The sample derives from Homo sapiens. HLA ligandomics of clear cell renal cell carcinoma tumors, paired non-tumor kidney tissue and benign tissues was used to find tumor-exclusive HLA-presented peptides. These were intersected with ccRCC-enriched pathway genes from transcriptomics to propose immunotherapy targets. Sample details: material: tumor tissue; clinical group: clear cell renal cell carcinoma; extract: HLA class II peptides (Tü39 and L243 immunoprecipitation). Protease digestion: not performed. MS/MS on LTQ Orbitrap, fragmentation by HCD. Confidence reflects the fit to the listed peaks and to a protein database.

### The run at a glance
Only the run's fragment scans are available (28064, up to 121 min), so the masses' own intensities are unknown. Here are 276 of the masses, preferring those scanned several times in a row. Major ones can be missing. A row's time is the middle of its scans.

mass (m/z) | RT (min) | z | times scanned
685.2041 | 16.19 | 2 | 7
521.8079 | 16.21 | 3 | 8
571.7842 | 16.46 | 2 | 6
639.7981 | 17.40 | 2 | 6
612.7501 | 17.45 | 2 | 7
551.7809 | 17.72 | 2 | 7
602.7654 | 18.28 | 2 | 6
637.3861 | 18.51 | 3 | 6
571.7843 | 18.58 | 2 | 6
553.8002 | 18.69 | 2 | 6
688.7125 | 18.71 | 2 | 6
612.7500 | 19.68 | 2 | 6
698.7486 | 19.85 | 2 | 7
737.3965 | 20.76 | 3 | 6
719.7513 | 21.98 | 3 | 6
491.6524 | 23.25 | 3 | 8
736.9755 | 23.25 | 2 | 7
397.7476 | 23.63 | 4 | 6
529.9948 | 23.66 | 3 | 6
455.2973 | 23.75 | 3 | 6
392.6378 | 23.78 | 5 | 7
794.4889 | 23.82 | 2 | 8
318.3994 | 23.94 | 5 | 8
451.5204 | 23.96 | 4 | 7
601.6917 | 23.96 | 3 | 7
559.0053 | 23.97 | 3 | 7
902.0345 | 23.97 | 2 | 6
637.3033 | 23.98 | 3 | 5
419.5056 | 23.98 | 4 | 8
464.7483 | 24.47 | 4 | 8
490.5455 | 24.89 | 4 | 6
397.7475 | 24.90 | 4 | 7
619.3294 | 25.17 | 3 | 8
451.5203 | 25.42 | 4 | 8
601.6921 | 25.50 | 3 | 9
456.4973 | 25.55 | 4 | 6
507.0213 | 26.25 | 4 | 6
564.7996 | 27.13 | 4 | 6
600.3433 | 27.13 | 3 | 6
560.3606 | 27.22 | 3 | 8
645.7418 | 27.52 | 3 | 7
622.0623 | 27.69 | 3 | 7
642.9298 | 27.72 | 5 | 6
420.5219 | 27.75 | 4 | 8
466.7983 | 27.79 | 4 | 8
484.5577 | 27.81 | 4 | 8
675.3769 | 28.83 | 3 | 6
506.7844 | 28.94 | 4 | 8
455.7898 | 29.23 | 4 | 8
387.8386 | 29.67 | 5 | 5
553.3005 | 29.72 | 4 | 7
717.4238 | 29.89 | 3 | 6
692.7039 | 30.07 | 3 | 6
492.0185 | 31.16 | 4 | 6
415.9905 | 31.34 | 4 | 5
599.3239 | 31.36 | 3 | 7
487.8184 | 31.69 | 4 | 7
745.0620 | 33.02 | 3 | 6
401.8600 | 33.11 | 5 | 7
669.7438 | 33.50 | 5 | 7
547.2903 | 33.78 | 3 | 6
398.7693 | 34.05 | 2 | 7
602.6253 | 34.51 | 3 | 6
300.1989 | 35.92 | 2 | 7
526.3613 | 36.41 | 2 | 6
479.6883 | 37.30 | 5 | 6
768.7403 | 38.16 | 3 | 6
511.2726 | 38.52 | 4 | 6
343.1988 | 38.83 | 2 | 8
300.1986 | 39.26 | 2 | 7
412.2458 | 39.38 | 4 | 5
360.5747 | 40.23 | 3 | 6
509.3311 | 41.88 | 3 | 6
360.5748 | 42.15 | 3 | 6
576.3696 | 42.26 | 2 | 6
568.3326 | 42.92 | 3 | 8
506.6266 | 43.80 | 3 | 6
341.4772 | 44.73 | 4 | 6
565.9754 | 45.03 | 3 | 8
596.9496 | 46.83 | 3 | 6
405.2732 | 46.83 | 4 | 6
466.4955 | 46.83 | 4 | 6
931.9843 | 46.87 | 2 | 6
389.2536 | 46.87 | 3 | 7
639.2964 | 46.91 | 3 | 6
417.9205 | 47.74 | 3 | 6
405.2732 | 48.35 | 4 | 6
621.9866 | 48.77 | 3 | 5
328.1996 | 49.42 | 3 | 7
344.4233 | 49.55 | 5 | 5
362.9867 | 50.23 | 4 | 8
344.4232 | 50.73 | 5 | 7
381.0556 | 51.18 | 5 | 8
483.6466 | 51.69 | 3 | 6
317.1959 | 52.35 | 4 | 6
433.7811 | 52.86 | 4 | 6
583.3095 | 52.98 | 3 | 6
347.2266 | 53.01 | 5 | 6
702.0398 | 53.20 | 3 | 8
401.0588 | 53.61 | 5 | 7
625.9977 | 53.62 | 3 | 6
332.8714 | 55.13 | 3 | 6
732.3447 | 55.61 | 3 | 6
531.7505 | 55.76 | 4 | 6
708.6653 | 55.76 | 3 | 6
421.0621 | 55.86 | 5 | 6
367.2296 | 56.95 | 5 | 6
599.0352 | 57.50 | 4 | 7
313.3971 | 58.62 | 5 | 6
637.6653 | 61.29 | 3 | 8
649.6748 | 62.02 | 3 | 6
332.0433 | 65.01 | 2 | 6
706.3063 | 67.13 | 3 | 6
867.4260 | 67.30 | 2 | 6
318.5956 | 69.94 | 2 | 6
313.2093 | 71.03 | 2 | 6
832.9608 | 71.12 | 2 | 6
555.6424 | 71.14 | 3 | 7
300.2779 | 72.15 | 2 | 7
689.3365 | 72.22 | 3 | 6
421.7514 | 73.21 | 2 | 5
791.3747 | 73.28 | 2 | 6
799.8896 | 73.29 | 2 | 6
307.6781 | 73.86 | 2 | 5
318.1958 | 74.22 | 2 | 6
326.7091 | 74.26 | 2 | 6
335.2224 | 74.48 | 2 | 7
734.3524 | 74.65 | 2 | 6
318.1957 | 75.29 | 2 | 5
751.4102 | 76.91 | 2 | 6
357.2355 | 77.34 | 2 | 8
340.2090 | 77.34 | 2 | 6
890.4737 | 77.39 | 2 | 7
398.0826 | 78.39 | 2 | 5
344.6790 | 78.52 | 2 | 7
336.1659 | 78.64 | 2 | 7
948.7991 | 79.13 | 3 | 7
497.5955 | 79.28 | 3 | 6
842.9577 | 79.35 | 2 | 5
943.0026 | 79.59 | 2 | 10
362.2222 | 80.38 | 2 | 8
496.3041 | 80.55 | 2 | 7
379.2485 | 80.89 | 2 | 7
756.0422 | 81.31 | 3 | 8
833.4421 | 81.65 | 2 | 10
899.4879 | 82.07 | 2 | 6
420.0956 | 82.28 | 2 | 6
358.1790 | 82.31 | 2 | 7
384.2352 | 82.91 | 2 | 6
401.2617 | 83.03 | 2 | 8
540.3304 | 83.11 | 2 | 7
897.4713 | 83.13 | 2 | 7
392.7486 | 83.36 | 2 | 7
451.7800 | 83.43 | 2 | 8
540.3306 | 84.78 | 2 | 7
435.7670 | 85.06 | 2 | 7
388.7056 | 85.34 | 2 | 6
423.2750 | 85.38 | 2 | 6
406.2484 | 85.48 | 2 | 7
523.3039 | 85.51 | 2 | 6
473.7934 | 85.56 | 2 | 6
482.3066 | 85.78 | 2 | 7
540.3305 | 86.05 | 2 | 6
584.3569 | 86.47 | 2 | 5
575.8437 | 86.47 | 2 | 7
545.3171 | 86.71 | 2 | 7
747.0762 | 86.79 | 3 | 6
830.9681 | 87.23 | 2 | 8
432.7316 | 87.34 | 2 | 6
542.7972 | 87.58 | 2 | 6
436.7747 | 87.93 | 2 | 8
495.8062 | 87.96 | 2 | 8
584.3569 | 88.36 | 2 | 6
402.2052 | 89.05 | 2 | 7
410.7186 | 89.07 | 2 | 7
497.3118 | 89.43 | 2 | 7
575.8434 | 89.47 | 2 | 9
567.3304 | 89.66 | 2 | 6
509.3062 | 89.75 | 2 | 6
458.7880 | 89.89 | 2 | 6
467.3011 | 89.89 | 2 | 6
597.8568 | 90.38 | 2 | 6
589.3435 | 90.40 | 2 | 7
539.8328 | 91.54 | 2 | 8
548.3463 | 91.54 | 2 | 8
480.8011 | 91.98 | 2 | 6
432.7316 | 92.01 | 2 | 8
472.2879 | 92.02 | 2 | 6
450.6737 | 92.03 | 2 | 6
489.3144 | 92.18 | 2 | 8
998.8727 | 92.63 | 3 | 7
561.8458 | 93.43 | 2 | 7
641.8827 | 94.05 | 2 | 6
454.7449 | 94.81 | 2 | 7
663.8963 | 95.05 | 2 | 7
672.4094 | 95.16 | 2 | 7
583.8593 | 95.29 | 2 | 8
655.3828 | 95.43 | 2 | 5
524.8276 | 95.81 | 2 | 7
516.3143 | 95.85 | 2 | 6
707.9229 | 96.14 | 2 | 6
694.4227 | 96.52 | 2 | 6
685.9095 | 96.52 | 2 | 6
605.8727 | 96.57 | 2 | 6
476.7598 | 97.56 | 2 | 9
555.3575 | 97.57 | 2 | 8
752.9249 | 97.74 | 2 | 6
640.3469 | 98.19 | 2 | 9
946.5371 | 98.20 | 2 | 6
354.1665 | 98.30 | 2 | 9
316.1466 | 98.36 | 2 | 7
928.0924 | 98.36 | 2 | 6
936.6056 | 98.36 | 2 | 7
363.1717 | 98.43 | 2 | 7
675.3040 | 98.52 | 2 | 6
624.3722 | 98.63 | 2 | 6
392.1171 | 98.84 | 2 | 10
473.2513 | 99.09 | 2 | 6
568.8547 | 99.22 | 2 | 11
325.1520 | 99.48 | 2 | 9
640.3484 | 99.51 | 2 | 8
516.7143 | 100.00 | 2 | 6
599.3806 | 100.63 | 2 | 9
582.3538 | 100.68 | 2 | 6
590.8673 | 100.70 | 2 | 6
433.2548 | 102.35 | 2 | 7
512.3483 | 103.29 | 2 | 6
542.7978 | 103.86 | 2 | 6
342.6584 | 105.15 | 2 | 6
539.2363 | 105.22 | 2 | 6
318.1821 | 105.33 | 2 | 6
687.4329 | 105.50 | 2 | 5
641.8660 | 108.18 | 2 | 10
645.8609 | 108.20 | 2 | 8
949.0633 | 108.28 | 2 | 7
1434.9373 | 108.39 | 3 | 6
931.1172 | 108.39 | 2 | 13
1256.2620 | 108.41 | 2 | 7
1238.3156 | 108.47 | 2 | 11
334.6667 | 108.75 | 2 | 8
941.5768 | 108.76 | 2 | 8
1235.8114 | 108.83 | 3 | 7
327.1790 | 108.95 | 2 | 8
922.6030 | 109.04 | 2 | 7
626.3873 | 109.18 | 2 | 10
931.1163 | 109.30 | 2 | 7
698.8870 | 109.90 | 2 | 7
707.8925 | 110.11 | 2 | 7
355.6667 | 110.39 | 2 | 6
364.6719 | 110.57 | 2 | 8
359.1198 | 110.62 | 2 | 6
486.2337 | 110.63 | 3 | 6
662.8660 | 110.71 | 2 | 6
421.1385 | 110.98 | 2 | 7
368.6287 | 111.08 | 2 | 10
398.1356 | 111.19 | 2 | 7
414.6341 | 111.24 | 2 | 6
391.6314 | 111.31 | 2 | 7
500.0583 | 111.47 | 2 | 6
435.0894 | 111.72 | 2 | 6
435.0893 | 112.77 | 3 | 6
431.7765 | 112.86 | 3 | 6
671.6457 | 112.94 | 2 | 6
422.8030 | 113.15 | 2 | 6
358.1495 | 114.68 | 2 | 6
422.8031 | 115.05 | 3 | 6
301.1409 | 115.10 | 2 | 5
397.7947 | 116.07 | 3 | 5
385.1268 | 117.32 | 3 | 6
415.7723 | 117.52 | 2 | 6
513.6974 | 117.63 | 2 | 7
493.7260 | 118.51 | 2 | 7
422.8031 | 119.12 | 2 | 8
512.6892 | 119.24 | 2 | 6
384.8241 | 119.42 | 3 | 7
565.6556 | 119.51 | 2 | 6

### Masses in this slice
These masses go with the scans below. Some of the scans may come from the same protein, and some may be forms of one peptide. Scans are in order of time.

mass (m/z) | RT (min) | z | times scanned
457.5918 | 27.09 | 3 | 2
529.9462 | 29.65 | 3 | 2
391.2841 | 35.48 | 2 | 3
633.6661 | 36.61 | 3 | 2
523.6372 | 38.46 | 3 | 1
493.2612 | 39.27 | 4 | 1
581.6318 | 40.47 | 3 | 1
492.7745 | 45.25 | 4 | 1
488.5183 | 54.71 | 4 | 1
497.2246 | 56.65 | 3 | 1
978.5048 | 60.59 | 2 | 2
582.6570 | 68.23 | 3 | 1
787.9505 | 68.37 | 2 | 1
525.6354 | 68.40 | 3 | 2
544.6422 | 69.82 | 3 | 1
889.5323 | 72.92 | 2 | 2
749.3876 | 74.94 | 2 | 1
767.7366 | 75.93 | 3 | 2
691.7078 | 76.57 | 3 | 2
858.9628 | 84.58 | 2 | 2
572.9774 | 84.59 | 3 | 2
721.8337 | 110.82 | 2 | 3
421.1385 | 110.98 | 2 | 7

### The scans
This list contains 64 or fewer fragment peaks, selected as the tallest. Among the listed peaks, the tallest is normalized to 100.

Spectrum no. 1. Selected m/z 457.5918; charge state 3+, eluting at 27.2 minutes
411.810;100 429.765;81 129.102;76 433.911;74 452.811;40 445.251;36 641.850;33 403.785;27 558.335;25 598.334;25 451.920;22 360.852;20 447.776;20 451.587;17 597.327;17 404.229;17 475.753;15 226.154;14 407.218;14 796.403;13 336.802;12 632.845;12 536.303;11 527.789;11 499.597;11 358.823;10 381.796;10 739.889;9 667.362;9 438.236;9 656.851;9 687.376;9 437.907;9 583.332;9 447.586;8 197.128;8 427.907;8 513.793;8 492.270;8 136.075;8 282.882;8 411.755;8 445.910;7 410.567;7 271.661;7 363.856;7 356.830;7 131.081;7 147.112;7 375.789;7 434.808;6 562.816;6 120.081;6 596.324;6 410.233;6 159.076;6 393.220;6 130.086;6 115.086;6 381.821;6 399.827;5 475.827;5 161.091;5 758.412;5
Putative peptide: ASARRAAELGARAA
Probability correct: 99%
Protein: Glutathione reductase, mitochondrial (GSR, P00390)
Fragment ions: 161.091 is y2 | 445.251 is y5 | 558.335 is y6 | 687.376 is y7 | 758.412 is y8 | 433.911 is y13+++ | 159.076 is b2 | 271.661 is b5++ | 407.218 is b8++ | 492.270 is b10++ | 527.789 is b11++ | 562.816 is y11-NH3++ | 598.334 is y12-NH3++ | 641.850 is y13-NH3++ | 596.324 is b6-NH3 | 667.362 is b7-NH3 | 796.403 is b8-NH3 | 597.327 is b12-NH3++ | 632.845 is b13-NH3++ | 131.081 is a2 | 451.587 is precursor-H2O+++ | 451.920 is precursor-H2O+++ iso1

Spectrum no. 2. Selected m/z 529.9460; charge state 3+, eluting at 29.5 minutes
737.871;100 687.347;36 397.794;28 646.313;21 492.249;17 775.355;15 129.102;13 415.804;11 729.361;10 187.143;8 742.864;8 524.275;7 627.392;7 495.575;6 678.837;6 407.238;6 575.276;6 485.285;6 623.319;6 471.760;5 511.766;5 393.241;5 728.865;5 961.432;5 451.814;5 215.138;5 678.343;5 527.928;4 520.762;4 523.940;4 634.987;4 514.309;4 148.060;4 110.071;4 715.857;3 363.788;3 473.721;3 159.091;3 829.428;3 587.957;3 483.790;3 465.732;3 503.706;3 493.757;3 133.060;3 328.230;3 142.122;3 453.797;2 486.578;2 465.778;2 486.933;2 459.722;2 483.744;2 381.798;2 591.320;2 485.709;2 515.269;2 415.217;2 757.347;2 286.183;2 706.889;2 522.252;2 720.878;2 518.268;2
Putative peptide: ITQRKWEAAREAE
Probability correct: 99%
Protein: HLA class I histocompatibility antigen, B alpha chain (HLA-B, P01889)
Fragment ions: 148.060 is y1 | 575.276 is y5 | 646.313 is y6 | 775.355 is y7 | 961.432 is y8 | 623.319 is y10++ | 687.347 is y11++ | 737.871 is y12++ | 492.249 is y12+++ | 215.138 is b2 | 627.392 is b5 | 407.238 is b6++ | 471.760 is b7++ | 757.347 is y7-H2O | 678.343 is y11-H2O++ | 678.837 is y11-NH3++ | 728.865 is y12-H2O++ | 729.361 is y12-NH3++ | 187.143 is a2 | 523.940 is precursor-H2O+++ | 514.309 is internal TQRK | 159.091 is Imm-W | 524.275 is precursor-H2O+++ iso1

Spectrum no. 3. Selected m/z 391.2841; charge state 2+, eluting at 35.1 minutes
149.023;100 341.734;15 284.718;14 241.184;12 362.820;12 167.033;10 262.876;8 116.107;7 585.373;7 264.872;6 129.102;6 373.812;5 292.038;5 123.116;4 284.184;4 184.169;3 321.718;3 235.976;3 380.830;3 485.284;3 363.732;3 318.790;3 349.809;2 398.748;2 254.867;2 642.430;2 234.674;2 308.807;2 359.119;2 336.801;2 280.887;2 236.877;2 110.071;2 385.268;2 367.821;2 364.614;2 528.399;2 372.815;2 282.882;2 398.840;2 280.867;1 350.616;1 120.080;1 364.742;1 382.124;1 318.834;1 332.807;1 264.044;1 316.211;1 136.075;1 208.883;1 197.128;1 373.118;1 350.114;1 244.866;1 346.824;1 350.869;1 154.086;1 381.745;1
Putative peptide: unknown

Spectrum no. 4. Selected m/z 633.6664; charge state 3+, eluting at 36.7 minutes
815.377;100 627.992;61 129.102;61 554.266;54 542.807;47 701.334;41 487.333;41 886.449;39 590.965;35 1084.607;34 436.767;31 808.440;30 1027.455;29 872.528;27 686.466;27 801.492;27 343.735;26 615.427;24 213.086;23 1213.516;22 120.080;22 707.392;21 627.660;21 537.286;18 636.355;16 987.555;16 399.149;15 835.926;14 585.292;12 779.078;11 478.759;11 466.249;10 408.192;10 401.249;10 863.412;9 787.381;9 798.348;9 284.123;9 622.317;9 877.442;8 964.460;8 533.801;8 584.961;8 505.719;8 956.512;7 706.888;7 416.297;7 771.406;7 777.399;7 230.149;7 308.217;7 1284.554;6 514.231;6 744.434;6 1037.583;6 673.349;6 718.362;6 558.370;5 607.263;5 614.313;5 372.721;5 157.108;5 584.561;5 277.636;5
Putative peptide: RPANDFNPDADAKALRK
Probability correct: 99%
Protein: Annexin A6 (ANXA6, P08133)
Fragment ions: 416.297 is y3 | 487.333 is y4 | 615.427 is y5 | 308.217 is y5++ | 686.466 is y6 | 343.735 is y6++ | 801.492 is y7 | 401.249 is y7++ | 872.528 is y8 | 436.767 is y8++ | 987.555 is y9 | 1084.607 is y10 | 542.807 is y10++ | 554.266 is b5 | 277.636 is b5++ | 701.334 is b6 | 815.377 is b7 | 408.192 is b7++ | 1027.455 is b9 | 514.231 is b9++ | 1213.516 is b11 | 607.263 is b11++ | 1284.554 is b12 | 129.102 is y1-H2O | 533.801 is y10-H2O++ | 798.348 is b7-NH3 | 505.719 is b9-NH3++ | 787.381 is a7 | 627.660 is precursor-H2O+++ | 627.992 is precursor-NH3+++ | 213.086 is internal PD | 284.123 is internal PDA | 399.149 is internal PDAD | 120.080 is Imm-F

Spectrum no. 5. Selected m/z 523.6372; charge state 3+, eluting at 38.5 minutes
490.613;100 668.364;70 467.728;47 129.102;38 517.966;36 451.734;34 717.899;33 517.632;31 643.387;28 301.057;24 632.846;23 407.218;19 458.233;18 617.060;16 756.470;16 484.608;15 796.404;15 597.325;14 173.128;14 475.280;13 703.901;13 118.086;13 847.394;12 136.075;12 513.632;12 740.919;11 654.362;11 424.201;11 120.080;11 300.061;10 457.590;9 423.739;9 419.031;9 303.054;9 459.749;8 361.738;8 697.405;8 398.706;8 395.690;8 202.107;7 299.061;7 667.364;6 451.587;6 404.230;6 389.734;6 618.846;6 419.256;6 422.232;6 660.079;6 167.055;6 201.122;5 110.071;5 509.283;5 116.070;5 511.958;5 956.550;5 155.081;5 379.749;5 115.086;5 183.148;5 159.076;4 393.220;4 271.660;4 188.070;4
Relative to scan 1, the neutral mass is about 198.14 Da heavier. The peaks in common include scan 1's b2, b5++ and b8++. Moved by the same mass: scan 1's y5 to 643.387 (y7 here), y6 to 756.470 (y8 here), y8 to 956.550 (y10 here).
Putative peptide: ASARRAAELGARAAVV
Probability correct: 90%
Protein: Glutathione reductase, mitochondrial (GSR, P00390)
Fragment ions: 118.086 is y1 | 643.387 is y7 | 756.470 is y8 | 956.550 is y10 | 159.076 is b2 | 271.660 is b5++ | 407.218 is b8++ | 697.405 is y14-NH3++ | 740.919 is y15-NH3++ | 667.364 is b7-NH3 | 796.404 is b8-NH3 | 398.706 is b8-NH3++ | 597.325 is b12-NH3++ | 632.846 is b13-NH3++ | 668.364 is b14-NH3++ | 717.899 is b15-NH3++ | 517.632 is precursor-H2O+++ | 517.966 is precursor-H2O+++ iso1

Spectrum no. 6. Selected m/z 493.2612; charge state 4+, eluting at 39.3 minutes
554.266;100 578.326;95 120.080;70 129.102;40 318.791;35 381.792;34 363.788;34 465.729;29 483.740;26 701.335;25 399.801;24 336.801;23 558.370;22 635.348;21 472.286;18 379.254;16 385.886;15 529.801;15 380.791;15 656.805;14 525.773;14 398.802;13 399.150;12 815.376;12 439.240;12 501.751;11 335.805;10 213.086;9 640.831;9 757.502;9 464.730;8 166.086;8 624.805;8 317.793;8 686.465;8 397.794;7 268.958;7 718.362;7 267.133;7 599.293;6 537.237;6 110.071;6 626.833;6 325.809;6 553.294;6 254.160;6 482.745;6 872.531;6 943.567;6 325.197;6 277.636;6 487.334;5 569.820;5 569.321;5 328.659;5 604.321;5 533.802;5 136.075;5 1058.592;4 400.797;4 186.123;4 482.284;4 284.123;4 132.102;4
Compared with scan 4, the neutral mass is about 71.04 Da heavier. Shared peaks include scan 4's b5, b5++, b6 and b7. Moved by the same mass, divided by the ion's charge: that scan's y3 to 487.334 (y4 here), y4 to 558.370 (y5 here), y5 to 686.465 (y6 here), y6 to 757.502 (y7 here), y6++ to 379.254 (y7++ here).
Putative peptide: RPANDFNPDADAKALRKA
Probability correct: 99%
Protein: Annexin A6 (ANXA6, P08133)
Fragment ions: 487.334 is y4 | 558.370 is y5 | 686.465 is y6 | 757.502 is y7 | 379.254 is y7++ | 872.531 is y8 | 943.567 is y9 | 472.286 is y9++ | 1058.592 is y10 | 529.801 is y10++ | 578.326 is y11++ | 385.886 is y11+++ | 635.348 is y12++ | 254.160 is b2 | 325.197 is b3 | 439.240 is b4 | 554.266 is b5 | 277.636 is b5++ | 701.335 is b6 | 815.376 is b7 | 569.321 is y11-H2O++ | 626.833 is y12-NH3++ | 537.237 is b5-NH3 | 213.086 is internal PD | 284.123 is internal PDA | 399.150 is internal PDAD | 120.080 is Imm-F | 569.820 is y11-H2O++ iso1

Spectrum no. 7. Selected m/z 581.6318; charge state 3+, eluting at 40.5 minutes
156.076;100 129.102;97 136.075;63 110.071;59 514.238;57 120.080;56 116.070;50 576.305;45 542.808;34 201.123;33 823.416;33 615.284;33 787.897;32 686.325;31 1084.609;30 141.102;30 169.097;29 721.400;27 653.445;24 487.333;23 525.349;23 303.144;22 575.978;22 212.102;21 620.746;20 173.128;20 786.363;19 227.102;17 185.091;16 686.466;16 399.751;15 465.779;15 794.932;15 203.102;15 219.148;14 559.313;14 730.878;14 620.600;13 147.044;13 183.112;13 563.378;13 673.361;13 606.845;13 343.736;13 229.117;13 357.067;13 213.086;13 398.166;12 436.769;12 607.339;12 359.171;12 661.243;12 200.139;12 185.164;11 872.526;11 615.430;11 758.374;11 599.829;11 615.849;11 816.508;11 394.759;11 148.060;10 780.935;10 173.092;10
Relative to scan 4, this peptide measures about 156.10 Da lighter. The peaks in common include that scan's y4, y5, y6, y6++, y8, y8++, y10 and y10++. Moved by the same mass: scan 4's b5 to 398.166 (b4 here).
Putative peptide: PANDFNPDADAKALRK
Probability correct: 99%
Protein: Annexin A6 (ANXA6, P08133)
Fragment ions: 487.333 is y4 | 615.430 is y5 | 686.466 is y6 | 343.736 is y6++ | 872.526 is y8 | 436.769 is y8++ | 1084.609 is y10 | 542.808 is y10++ | 599.829 is y11++ | 673.361 is y12++ | 730.878 is y13++ | 787.897 is y14++ | 823.416 is y15++ | 169.097 is b2 | 398.166 is b4 | 129.102 is y1-H2O | 200.139 is y3-NH3++ | 141.102 is a2 | 359.171 is internal FNP | 120.080 is Imm-F

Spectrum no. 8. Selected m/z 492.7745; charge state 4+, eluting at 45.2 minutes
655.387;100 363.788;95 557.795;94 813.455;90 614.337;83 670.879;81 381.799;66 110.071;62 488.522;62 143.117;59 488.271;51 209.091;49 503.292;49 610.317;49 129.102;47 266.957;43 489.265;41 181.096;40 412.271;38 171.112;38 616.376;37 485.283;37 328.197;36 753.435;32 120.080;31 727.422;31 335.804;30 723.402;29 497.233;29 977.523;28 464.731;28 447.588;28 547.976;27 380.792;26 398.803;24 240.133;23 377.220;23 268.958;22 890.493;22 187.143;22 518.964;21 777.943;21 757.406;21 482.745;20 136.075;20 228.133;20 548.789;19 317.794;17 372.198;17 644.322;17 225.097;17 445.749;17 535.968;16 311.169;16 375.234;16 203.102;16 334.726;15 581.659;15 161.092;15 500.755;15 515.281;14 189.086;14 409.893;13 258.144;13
Putative peptide: QPTSTIILHSHHLQISR
Probability correct: 99%
Protein: Endoplasmic reticulum aminopeptidase 1 (ERAP1, Q9NZ08)
Fragment ions: 375.234 is y3 | 503.292 is y4 | 616.376 is y5 | 753.435 is y6 | 377.220 is y6++ | 890.493 is y7 | 445.749 is y7++ | 977.523 is y8 | 489.265 is y8++ | 557.795 is y9++ | 372.198 is y9+++ | 614.337 is y10++ | 409.893 is y10+++ | 670.879 is y11++ | 447.588 is y11+++ | 727.422 is y12++ | 485.283 is y12+++ | 777.943 is y13++ | 518.964 is y13+++ | 547.976 is y14+++ | 581.659 is y15+++ | 548.789 is y9-H2O++ | 209.091 is b2-NH3 | 497.233 is b5-H2O | 610.317 is b6-H2O | 723.402 is b7-H2O | 488.271 is precursor-H2O++++ | 488.522 is precursor-NH3++++ | 161.092 is internal TS-CO | 189.086 is internal TS | 225.097 is internal HS | 110.071 is Imm-H

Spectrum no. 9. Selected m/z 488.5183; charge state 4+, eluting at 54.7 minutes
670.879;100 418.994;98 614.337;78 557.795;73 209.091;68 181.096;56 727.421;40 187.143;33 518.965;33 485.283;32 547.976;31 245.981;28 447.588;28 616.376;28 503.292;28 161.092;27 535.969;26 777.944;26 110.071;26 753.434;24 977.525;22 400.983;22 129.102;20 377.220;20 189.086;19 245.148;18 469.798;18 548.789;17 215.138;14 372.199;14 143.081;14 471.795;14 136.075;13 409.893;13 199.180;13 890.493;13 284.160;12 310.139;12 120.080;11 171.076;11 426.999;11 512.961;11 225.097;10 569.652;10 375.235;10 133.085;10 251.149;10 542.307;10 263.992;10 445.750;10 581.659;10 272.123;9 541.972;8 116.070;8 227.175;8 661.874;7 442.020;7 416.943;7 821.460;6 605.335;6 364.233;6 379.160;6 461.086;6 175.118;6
Relative to scan 8, the neutral mass is about 17.02 Da lighter. Recurring here: that scan's y11++, y11+++, y12++, y12+++, y13++, y13+++, y14+++ and y15+++.
Putative peptide: [Gln->pyro-Glu]-QPTSTIILHSHHLQISR
Probability correct: 99%
Protein: Endoplasmic reticulum aminopeptidase 1 (ERAP1, Q9NZ08)
Fragment ions: 175.118 is y1 | 375.235 is y3 | 503.292 is y4 | 616.376 is y5 | 753.434 is y6 | 377.220 is y6++ | 890.493 is y7 | 445.750 is y7++ | 977.525 is y8 | 557.795 is y9++ | 372.199 is y9+++ | 614.337 is y10++ | 409.893 is y10+++ | 670.879 is y11++ | 447.588 is y11+++ | 727.421 is y12++ | 485.283 is y12+++ | 777.944 is y13++ | 518.965 is y13+++ | 821.460 is y14++ | 547.976 is y14+++ | 581.659 is y15+++ | 209.091 is b2 | 310.139 is b3 | 548.789 is y9-H2O++ | 605.335 is y10-H2O++ | 661.874 is y11-H2O++ | 379.160 is b4-H2O | 181.096 is a2 | 161.092 is internal TS-CO | 171.076 is internal TS-H2O | 187.143 is internal TI-CO | 189.086 is internal TS | 199.180 is internal II-CO | 215.138 is internal TI | 225.097 is internal HS | 227.175 is internal II | 251.149 is internal LH | 364.233 is internal ILH | 110.071 is Imm-H

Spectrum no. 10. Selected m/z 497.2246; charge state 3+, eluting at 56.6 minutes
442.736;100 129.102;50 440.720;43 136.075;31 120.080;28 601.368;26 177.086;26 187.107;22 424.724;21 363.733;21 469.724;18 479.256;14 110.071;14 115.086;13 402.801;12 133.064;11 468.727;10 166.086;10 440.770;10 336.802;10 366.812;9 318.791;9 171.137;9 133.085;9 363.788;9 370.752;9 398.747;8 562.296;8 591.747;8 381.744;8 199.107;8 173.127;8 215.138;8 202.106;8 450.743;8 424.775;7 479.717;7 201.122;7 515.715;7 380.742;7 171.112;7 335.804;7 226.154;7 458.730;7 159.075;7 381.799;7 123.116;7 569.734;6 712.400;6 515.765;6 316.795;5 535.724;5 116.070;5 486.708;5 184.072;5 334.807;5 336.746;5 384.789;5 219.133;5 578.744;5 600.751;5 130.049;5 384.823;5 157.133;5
Putative peptide: no reliable match

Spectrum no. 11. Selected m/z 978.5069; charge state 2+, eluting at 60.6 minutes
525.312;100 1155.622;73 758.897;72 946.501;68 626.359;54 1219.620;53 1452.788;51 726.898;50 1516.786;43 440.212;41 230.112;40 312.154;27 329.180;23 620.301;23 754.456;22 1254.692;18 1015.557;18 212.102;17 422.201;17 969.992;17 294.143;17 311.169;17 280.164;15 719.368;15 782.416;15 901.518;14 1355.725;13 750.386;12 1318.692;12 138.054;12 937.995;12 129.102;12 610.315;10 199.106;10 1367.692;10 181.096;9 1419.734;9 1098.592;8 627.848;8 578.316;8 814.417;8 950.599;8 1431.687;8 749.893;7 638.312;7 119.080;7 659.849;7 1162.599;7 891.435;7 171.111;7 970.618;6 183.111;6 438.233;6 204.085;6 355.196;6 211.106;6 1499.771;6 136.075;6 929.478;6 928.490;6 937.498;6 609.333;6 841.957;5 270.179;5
Putative peptide: [Gln->pyro-Glu]-QVTQPTVGM[Oxidation]NFKTPRGPV
Probability correct: 99%
Protein: Small ribosomal subunit protein eS17 (RPS17, P08708)
Fragment ions: 525.312 is y5 | 626.359 is y6 | 754.456 is y7 | 901.518 is y8 | 1015.557 is y9 | 1162.599 is y10 | 1219.620 is y11 | 610.315 is y11++ | 1318.692 is y12 | 659.849 is y12++ | 1419.734 is y13 | 1516.786 is y14 | 758.897 is y14++ | 211.106 is b2 | 312.154 is b3 | 440.212 is b4 | 638.312 is b6 | 1431.687 is b13 | 609.333 is y6-NH3 | 1155.622 is y11-CH4SO | 578.316 is y11-CH4SO++ | 1254.692 is y12-CH4SO | 627.848 is y12-CH4SO++ | 1452.788 is y14-CH4SO | 1499.771 is y14-NH3 | 726.898 is y14-CH4SO++ | 749.893 is y14-H2O++ | 750.386 is y14-NH3++ | 814.417 is y15-NH3++ | 294.143 is b3-H2O | 422.201 is b4-H2O | 620.301 is b6-H2O | 719.368 is b7-H2O | 1367.692 is b13-CH4SO | 183.111 is a2 | 946.501 is precursor-CH4SO++ | 969.992 is precursor-NH3++ | 171.111 is internal PT-CO | 181.096 is internal PT-H2O | 199.106 is internal PT | 212.102 is internal TQ-H2O | 230.112 is internal TQ | 311.169 is internal VTQ-H2O | 329.180 is internal VTQ | 355.196 is internal PTVG

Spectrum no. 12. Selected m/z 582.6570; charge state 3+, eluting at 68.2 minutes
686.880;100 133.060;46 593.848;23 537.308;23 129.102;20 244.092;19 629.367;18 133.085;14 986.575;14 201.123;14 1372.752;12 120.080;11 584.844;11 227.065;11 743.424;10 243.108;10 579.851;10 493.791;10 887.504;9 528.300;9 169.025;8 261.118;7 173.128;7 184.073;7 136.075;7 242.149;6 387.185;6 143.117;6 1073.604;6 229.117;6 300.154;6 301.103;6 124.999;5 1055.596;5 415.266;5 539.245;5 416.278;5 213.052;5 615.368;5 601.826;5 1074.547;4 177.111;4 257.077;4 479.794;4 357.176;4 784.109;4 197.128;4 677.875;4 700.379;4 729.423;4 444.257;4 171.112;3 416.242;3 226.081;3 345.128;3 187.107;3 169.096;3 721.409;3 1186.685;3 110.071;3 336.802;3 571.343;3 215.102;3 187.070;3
Putative peptide: GLKGRVFEVSLADLQN
Probability correct: 99%
Protein: Small ribosomal subunit protein eS1 (RPS3A, P61247)
Fragment ions: 133.060 is y1 | 261.118 is y2 | 171.112 is b2 | 887.504 is b8 | 444.257 is b8++ | 986.575 is b9 | 493.791 is b9++ | 1073.604 is b10 | 537.308 is b10++ | 1186.685 is b11 | 593.848 is b11++ | 629.367 is b12++ | 1372.752 is b13 | 686.880 is b13++ | 743.424 is b14++ | 243.108 is y2-H2O | 244.092 is y2-NH3 | 357.176 is y3-NH3 | 1055.596 is b10-H2O | 528.300 is b10-H2O++ | 584.844 is b11-H2O++ | 677.875 is b13-H2O++ | 143.117 is a2 | 169.096 is internal VS-H2O | 173.128 is internal SL-CO | 187.070 is internal AD | 187.107 is internal VS | 201.123 is internal SL | 229.117 is internal EV | 242.149 is internal LQ | 300.154 is internal LAD | 387.185 is internal SLAD | 120.080 is Imm-F

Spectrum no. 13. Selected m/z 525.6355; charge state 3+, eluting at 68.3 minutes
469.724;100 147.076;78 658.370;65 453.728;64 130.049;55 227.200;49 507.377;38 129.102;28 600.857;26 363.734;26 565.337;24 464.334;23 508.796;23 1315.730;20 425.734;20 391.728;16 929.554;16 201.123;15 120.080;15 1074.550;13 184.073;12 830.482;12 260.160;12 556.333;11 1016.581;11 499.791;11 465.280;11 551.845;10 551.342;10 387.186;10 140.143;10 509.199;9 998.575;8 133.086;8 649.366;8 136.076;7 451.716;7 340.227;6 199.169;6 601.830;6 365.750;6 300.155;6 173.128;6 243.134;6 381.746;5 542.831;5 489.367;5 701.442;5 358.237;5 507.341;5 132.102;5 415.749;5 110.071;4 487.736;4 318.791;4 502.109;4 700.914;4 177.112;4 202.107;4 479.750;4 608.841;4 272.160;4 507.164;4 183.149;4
Putative peptide: LKGRVFEVSLADLQ
Probability correct: 98%
Protein: Small ribosomal subunit protein eS1 (RPS3A, P61247)
Fragment ions: 147.076 is y1 | 260.160 is y2 | 701.442 is b6 | 830.482 is b7 | 415.749 is b7++ | 929.554 is b8 | 465.280 is b8++ | 1016.581 is b9 | 508.796 is b9++ | 565.337 is b10++ | 600.857 is b11++ | 1315.730 is b12 | 658.370 is b12++ | 130.049 is y1-NH3 | 243.134 is y2-NH3 | 998.575 is b9-H2O | 499.791 is b9-H2O++ | 556.333 is b10-H2O++ | 649.366 is b12-H2O++ | 173.128 is internal SL-CO | 201.123 is internal SL | 272.160 is internal SLA | 300.155 is internal LAD | 387.186 is internal SLAD | 120.080 is Imm-F

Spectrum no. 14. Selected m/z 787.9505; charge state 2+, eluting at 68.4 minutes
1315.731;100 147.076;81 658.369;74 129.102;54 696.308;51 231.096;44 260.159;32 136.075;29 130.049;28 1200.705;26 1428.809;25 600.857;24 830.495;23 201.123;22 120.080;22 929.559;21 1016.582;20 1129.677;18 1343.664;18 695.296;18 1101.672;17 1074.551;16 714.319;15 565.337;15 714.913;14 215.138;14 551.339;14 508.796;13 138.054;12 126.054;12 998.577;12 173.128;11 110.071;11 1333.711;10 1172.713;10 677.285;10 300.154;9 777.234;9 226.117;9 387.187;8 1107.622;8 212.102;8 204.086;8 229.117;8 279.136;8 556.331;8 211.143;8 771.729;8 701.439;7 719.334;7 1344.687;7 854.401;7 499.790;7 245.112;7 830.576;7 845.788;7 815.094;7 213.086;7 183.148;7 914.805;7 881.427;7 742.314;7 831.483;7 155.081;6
Same neutral mass as scan 13, at another charge and at about the same time. Shared peaks include scan 13's b9, b9++, b10++, b11++, b12, b12++, y1 and y2.
Putative peptide: LKGRVFEVSLADLQ
Probability correct: 99%
Protein: Small ribosomal subunit protein eS1 (RPS3A, P61247)
Fragment ions: 147.076 is y1 | 260.159 is y2 | 1333.711 is y12 | 701.439 is b6 | 830.495 is b7 | 929.559 is b8 | 1016.582 is b9 | 508.796 is b9++ | 1129.677 is b10 | 565.337 is b10++ | 1200.705 is b11 | 600.857 is b11++ | 1315.731 is b12 | 658.369 is b12++ | 1428.809 is b13 | 714.913 is b13++ | 130.049 is y1-NH3 | 998.577 is b9-H2O | 499.790 is b9-H2O++ | 556.331 is b10-H2O++ | 1101.672 is a10 | 1172.713 is a11 | 173.128 is internal SL-CO | 201.123 is internal SL | 229.117 is internal EV | 300.154 is internal LAD | 387.187 is internal SLAD | 120.080 is Imm-F

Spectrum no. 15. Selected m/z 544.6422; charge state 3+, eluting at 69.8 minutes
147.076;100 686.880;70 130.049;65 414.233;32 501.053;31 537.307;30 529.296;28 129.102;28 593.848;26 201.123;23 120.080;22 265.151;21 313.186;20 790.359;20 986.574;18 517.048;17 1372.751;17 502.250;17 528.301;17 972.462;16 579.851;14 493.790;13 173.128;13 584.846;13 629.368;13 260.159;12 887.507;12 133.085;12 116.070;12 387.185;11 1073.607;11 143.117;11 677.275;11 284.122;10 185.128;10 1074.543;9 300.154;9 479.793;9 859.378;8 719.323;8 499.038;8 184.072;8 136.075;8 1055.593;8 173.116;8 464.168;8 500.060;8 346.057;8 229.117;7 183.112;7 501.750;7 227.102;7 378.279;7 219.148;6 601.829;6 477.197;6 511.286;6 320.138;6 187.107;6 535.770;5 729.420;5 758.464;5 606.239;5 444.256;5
Relative to scan 14, the neutral mass is about 57.02 Da heavier. Recurring here: that scan's y1 and y2. Moved by the same mass, divided by the ion's charge: that scan's b6 to 758.464 (b7 here), b7 to 887.507 (b8 here), b8 to 986.574 (b9 here), b9 to 1073.607 (b10 here), b9++ to 537.307 (b10++ here).
Putative peptide: GLKGRVFEVSLADLQ
Probability correct: 99%
Protein: Small ribosomal subunit protein eS1 (RPS3A, P61247)
Fragment ions: 147.076 is y1 | 260.159 is y2 | 758.464 is b7 | 887.507 is b8 | 444.256 is b8++ | 986.574 is b9 | 493.790 is b9++ | 1073.607 is b10 | 537.307 is b10++ | 593.848 is b11++ | 629.368 is b12++ | 1372.751 is b13 | 686.880 is b13++ | 130.049 is y1-NH3 | 1055.593 is b10-H2O | 528.301 is b10-H2O++ | 584.846 is b11-H2O++ | 143.117 is a2 | 173.128 is internal SL-CO | 183.112 is internal SL-H2O | 185.128 is internal LA | 187.107 is internal VS | 201.123 is internal SL | 229.117 is internal EV | 300.154 is internal LAD | 387.185 is internal SLAD | 120.080 is Imm-F

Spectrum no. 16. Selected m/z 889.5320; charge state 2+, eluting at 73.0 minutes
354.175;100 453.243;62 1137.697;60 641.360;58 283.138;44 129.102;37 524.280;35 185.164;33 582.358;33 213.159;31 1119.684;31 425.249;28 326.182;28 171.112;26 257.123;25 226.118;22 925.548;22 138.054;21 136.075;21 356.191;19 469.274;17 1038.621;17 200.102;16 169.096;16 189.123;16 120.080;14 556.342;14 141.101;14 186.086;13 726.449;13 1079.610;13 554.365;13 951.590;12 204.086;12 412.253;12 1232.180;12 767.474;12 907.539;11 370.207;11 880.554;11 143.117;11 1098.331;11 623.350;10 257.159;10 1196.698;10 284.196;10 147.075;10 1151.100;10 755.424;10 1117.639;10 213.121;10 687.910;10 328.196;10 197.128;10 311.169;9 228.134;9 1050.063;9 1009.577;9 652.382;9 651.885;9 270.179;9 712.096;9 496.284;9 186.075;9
Putative peptide: VIAQGIGKLASVPAGGAVAV
Probability correct: 99%
Protein: Large ribosomal subunit protein P2 (RPLP2, P05387)
Fragment ions: 189.123 is y2 | 641.360 is y8 | 1196.698 is y14 | 213.159 is b2 | 284.196 is b3 | 412.253 is b4 | 469.274 is b5 | 582.358 is b6 | 767.474 is b8 | 880.554 is b9 | 951.590 is b10 | 1038.621 is b11 | 1137.697 is b12 | 171.112 is y2-H2O | 270.179 is y3-H2O | 1119.684 is b12-H2O | 185.164 is a2 | 554.365 is a6 | 186.086 is internal AGG | 226.118 is internal PAG | 228.134 is internal GIG | 257.123 is internal AQG | 283.138 is internal PAGG | 354.175 is internal PAGGA | 356.191 is internal QGIG | 370.207 is internal IAQG | 453.243 is internal PAGGAV

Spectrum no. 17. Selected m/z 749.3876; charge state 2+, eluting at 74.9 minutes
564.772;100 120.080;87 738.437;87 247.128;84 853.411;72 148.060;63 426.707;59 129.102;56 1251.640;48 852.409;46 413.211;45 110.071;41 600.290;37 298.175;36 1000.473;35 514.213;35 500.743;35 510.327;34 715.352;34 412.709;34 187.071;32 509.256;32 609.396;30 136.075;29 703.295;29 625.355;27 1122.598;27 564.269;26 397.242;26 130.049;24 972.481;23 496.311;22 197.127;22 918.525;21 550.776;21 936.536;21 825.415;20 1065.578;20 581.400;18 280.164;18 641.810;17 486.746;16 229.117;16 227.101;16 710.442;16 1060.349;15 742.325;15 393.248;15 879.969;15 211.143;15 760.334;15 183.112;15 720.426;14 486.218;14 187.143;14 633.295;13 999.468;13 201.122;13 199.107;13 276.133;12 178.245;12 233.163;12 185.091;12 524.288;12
Putative peptide: LPSIVVEPTEGEVE
Probability correct: 98%
Protein: Protein LBH (LBH, Q53QV2)
Fragment ions: 148.060 is y1 | 247.128 is y2 | 760.334 is y7 | 211.143 is b2 | 298.175 is b3 | 510.327 is b5 | 609.396 is b6 | 738.437 is b7 | 936.536 is b9 | 1065.578 is b10 | 1122.598 is b11 | 1251.640 is b12 | 130.049 is y1-H2O | 229.117 is y2-H2O | 742.325 is y7-H2O | 280.164 is b3-H2O | 393.248 is b4-H2O | 720.426 is b7-H2O | 918.525 is b9-H2O | 581.400 is a6 | 710.442 is a7 | 397.242 is internal PSIV | 496.311 is internal PSIVV | 514.213 is internal PTEGE | 625.355 is internal PSIVVE

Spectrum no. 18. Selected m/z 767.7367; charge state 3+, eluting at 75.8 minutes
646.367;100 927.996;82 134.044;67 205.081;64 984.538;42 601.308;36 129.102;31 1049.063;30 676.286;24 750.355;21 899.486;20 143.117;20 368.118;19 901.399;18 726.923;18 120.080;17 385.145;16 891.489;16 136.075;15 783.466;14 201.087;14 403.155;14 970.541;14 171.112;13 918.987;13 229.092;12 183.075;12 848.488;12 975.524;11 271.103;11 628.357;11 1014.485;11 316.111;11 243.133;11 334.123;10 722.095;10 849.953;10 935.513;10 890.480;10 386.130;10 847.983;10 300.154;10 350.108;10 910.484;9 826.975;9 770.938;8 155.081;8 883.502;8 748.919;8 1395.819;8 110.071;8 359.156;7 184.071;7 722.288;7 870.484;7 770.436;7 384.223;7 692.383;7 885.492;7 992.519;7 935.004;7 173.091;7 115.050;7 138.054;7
Putative peptide: GGNSSPSAKDIKKILDSVGIEAD
Probability correct: 99%
Protein: Large ribosomal subunit protein P2 (RPLP2, P05387)
Fragment ions: 134.044 is y1 | 205.081 is y2 | 334.123 is y3 | 115.050 is b2 | 229.092 is b3 | 403.155 is b5 | 901.399 is b10 | 1014.485 is b11 | 692.383 is b14++ | 748.919 is b15++ | 849.953 is b17++ | 899.486 is b18++ | 927.996 is b19++ | 984.538 is b20++ | 1049.063 is b21++ | 316.111 is y3-H2O | 385.145 is b5-H2O | 386.130 is b5-NH3 | 890.480 is b18-H2O++ | 918.987 is b19-H2O++ | 975.524 is b20-H2O++ | 143.117 is internal GI-CO | 171.112 is internal GI | 173.091 is internal EA-CO | 183.075 is internal EA-H2O | 201.087 is internal EA | 243.133 is internal IE | 300.154 is internal GIE | 359.156 is internal SSPS | 384.223 is internal PSAK

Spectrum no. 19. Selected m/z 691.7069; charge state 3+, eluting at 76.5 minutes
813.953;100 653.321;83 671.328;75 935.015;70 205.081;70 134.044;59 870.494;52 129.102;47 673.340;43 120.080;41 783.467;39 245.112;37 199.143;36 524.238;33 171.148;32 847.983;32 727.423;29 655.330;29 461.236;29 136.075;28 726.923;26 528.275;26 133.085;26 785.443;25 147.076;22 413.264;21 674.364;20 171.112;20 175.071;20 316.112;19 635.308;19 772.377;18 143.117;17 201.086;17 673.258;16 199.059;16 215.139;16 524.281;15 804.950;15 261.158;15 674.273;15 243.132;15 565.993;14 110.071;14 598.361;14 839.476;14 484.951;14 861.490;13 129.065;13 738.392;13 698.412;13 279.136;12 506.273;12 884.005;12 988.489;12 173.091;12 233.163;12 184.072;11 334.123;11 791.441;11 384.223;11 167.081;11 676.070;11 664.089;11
Against scan 18, the neutral mass is about 228.09 Da lighter. The peaks in common include that scan's y1, y2 and y3. Shifted by that mass, divided by the ion's charge: scan 18's b5 to 175.071 (b2 here), b18++ to 785.443 (b15++ here), b19++ to 813.953 (b16++ here), b20++ to 870.494 (b17++ here), b21++ to 935.015 (b18++ here).
Putative peptide: SSPSAKDIKKILDSVGIEAD
Probability correct: 90%
Protein: Large ribosomal subunit protein P2 (RPLP2, P05387)
Fragment ions: 134.044 is y1 | 205.081 is y2 | 334.123 is y3 | 175.071 is b2 | 785.443 is b15++ | 813.953 is b16++ | 870.494 is b17++ | 935.015 is b18++ | 316.112 is y3-H2O | 804.950 is b16-H2O++ | 861.490 is b17-H2O++ | 147.076 is a2 | 384.223 is internal PSAK

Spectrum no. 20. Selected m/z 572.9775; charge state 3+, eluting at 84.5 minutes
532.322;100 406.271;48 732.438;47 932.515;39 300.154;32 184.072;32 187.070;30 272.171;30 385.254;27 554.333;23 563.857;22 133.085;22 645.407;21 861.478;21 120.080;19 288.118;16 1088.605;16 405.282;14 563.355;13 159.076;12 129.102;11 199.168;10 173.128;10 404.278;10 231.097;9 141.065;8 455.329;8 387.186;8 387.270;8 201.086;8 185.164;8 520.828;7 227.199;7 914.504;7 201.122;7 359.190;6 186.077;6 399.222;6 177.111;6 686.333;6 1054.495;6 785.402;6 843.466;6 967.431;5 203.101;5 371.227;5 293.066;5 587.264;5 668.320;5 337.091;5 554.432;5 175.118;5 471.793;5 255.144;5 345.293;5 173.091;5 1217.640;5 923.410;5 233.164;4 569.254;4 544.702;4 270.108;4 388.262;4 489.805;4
Putative peptide: GELVTEGVAESLFLPR
Probability correct: 99%
Protein: HLA class II histocompatibility antigen, DP alpha 1 chain (HLA-DPA1, P20036)
Fragment ions: 175.118 is y1 | 272.171 is y2 | 385.254 is y3 | 532.322 is y4 | 645.407 is y5 | 732.438 is y6 | 861.478 is y7 | 932.515 is y8 | 1088.605 is y10 | 1217.640 is y11 | 187.070 is b2 | 300.154 is b3 | 399.222 is b4 | 686.333 is b7 | 785.402 is b8 | 255.144 is y2-NH3 | 843.466 is y7-H2O | 914.504 is y8-H2O | 668.320 is b7-H2O | 1054.495 is b11-H2O | 159.076 is a2 | 371.227 is a4 | 173.091 is internal AE-CO | 173.128 is internal VT-CO | 201.086 is internal AE | 201.122 is internal VT | 203.101 is internal TE-CO | 231.097 is internal TE | 270.108 is internal TEG-H2O | 288.118 is internal TEG | 387.186 is internal VTEG | 120.080 is Imm-F

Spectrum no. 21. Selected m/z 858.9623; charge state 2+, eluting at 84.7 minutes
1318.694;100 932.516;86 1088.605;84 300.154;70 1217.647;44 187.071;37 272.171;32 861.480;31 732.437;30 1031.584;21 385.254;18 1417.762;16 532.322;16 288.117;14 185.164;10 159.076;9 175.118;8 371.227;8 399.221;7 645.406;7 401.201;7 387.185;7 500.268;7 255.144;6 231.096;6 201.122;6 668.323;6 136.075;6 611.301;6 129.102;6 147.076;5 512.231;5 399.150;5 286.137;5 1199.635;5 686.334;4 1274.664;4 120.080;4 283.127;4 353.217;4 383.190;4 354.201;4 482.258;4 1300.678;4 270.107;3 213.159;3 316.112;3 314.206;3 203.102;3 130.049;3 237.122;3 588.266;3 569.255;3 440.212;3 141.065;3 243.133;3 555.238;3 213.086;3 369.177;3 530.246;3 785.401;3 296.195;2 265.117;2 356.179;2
The same neutral mass as scan 20, in a different charge state and at about the same time. Recurring here: scan 20's y3, y4, y5, y6, y7, y8, y10 and y11.
Putative peptide: GELVTEGVAESLFLPR
Probability correct: 99%
Protein: HLA class II histocompatibility antigen, DP alpha 1 chain (HLA-DPA1, P20036)
Fragment ions: 175.118 is y1 | 272.171 is y2 | 385.254 is y3 | 532.322 is y4 | 645.406 is y5 | 732.437 is y6 | 861.480 is y7 | 932.516 is y8 | 1031.584 is y9 | 1088.605 is y10 | 1217.647 is y11 | 1318.694 is y12 | 1417.762 is y13 | 187.071 is b2 | 300.154 is b3 | 399.221 is b4 | 500.268 is b5 | 686.334 is b7 | 785.401 is b8 | 255.144 is y2-NH3 | 1199.635 is y11-H2O | 1300.678 is y12-H2O | 482.258 is b5-H2O | 611.301 is b6-H2O | 668.323 is b7-H2O | 159.076 is a2 | 371.227 is a4 | 185.164 is internal LV-CO | 201.122 is internal VT | 203.102 is internal TE-CO | 213.086 is internal TE-H2O | 213.159 is internal LV | 231.096 is internal TE | 243.133 is internal EL | 270.107 is internal TEG-H2O | 286.137 is internal EGV | 288.117 is internal TEG | 296.195 is internal LVT-H2O | 314.206 is internal LVT | 387.185 is internal VTEG | 401.201 is internal AESL | 120.080 is Imm-F

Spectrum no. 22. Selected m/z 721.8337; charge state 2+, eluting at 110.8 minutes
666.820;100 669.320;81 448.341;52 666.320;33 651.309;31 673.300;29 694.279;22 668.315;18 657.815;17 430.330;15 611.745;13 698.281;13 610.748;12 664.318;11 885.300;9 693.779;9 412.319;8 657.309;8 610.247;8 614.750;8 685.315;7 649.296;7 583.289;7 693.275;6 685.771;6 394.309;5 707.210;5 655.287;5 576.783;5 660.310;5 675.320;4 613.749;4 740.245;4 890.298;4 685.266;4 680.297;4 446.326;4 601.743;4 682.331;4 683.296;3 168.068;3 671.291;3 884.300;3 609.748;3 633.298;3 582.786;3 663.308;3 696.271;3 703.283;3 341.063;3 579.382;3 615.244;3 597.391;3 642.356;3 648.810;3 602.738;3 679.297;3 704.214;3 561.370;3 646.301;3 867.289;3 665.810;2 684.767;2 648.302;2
Putative peptide: no peptide assigned

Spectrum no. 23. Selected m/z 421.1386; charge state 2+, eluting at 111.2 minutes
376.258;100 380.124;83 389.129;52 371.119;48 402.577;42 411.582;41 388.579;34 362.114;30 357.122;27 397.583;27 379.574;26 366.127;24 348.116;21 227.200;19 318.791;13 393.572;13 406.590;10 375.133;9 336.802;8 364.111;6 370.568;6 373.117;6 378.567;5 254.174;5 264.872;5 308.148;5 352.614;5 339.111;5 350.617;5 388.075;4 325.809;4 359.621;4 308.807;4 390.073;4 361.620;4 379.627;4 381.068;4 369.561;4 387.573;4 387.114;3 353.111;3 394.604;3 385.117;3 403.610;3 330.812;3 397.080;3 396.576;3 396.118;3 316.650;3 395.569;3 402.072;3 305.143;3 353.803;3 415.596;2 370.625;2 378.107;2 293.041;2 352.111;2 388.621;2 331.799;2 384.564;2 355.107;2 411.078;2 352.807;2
Putative peptide: no peptide assigned

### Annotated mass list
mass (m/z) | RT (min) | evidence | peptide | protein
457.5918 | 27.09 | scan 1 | ASARRAAELGARAA | GSR
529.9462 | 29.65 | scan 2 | ITQRKWEAAREAE | HLA-B
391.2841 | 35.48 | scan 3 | unknown | -
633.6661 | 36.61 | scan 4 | RPANDFNPDADAKALRK | ANXA6
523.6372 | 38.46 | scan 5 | ASARRAAELGARAAVV | GSR
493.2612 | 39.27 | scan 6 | RPANDFNPDADAKALRKA | ANXA6
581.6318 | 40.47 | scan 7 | PANDFNPDADAKALRK | ANXA6
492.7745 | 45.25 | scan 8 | QPTSTIILHSHHLQISR | ERAP1
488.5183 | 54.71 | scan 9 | [Gln->pyro-Glu]-QPTSTIILHSHHLQISR | ERAP1
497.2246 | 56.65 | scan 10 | unknown | -
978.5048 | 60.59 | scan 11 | [Gln->pyro-Glu]-QVTQPTVGM[Oxidation]NFKTPRGPV | RPS17
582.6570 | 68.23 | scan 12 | GLKGRVFEVSLADLQN | RPS3A
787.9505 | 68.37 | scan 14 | LKGRVFEVSLADLQ | RPS3A
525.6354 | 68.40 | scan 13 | LKGRVFEVSLADLQ | RPS3A
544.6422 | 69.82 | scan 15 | GLKGRVFEVSLADLQ | RPS3A
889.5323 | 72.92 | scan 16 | VIAQGIGKLASVPAGGAVAV | RPLP2
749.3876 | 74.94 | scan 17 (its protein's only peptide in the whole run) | LPSIVVEPTEGEVE | LBH (rests on one peptide)
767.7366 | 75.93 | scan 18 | GGNSSPSAKDIKKILDSVGIEAD | RPLP2
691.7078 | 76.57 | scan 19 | SSPSAKDIKKILDSVGIEAD | RPLP2
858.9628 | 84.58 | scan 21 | GELVTEGVAESLFLPR | HLA-DPA1
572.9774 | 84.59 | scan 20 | GELVTEGVAESLFLPR | HLA-DPA1
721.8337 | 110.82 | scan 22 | unknown | -
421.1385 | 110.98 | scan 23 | unknown | -

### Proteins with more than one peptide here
- Scans 1 and 5: 2 peptides of Glutathione reductase, mitochondrial (GSR, P00390). These scans cover residues 78-93 of its 522 residues.
- Scans 4, 6 and 7: 3 peptides of Annexin A6 (ANXA6, P08133). These scans cover residues 358-375 of its 673 residues.
- Scans 12, 13, 14 and 15: 3 peptides of Small ribosomal subunit protein eS1 (RPS3A, P61247). These scans cover residues 61-76 of its 264 residues.
- Scans 16, 18 and 19: 3 peptides of Large ribosomal subunit protein P2 (RPLP2, P05387). These scans cover residues 13-35 and 54-73 of its 115 residues.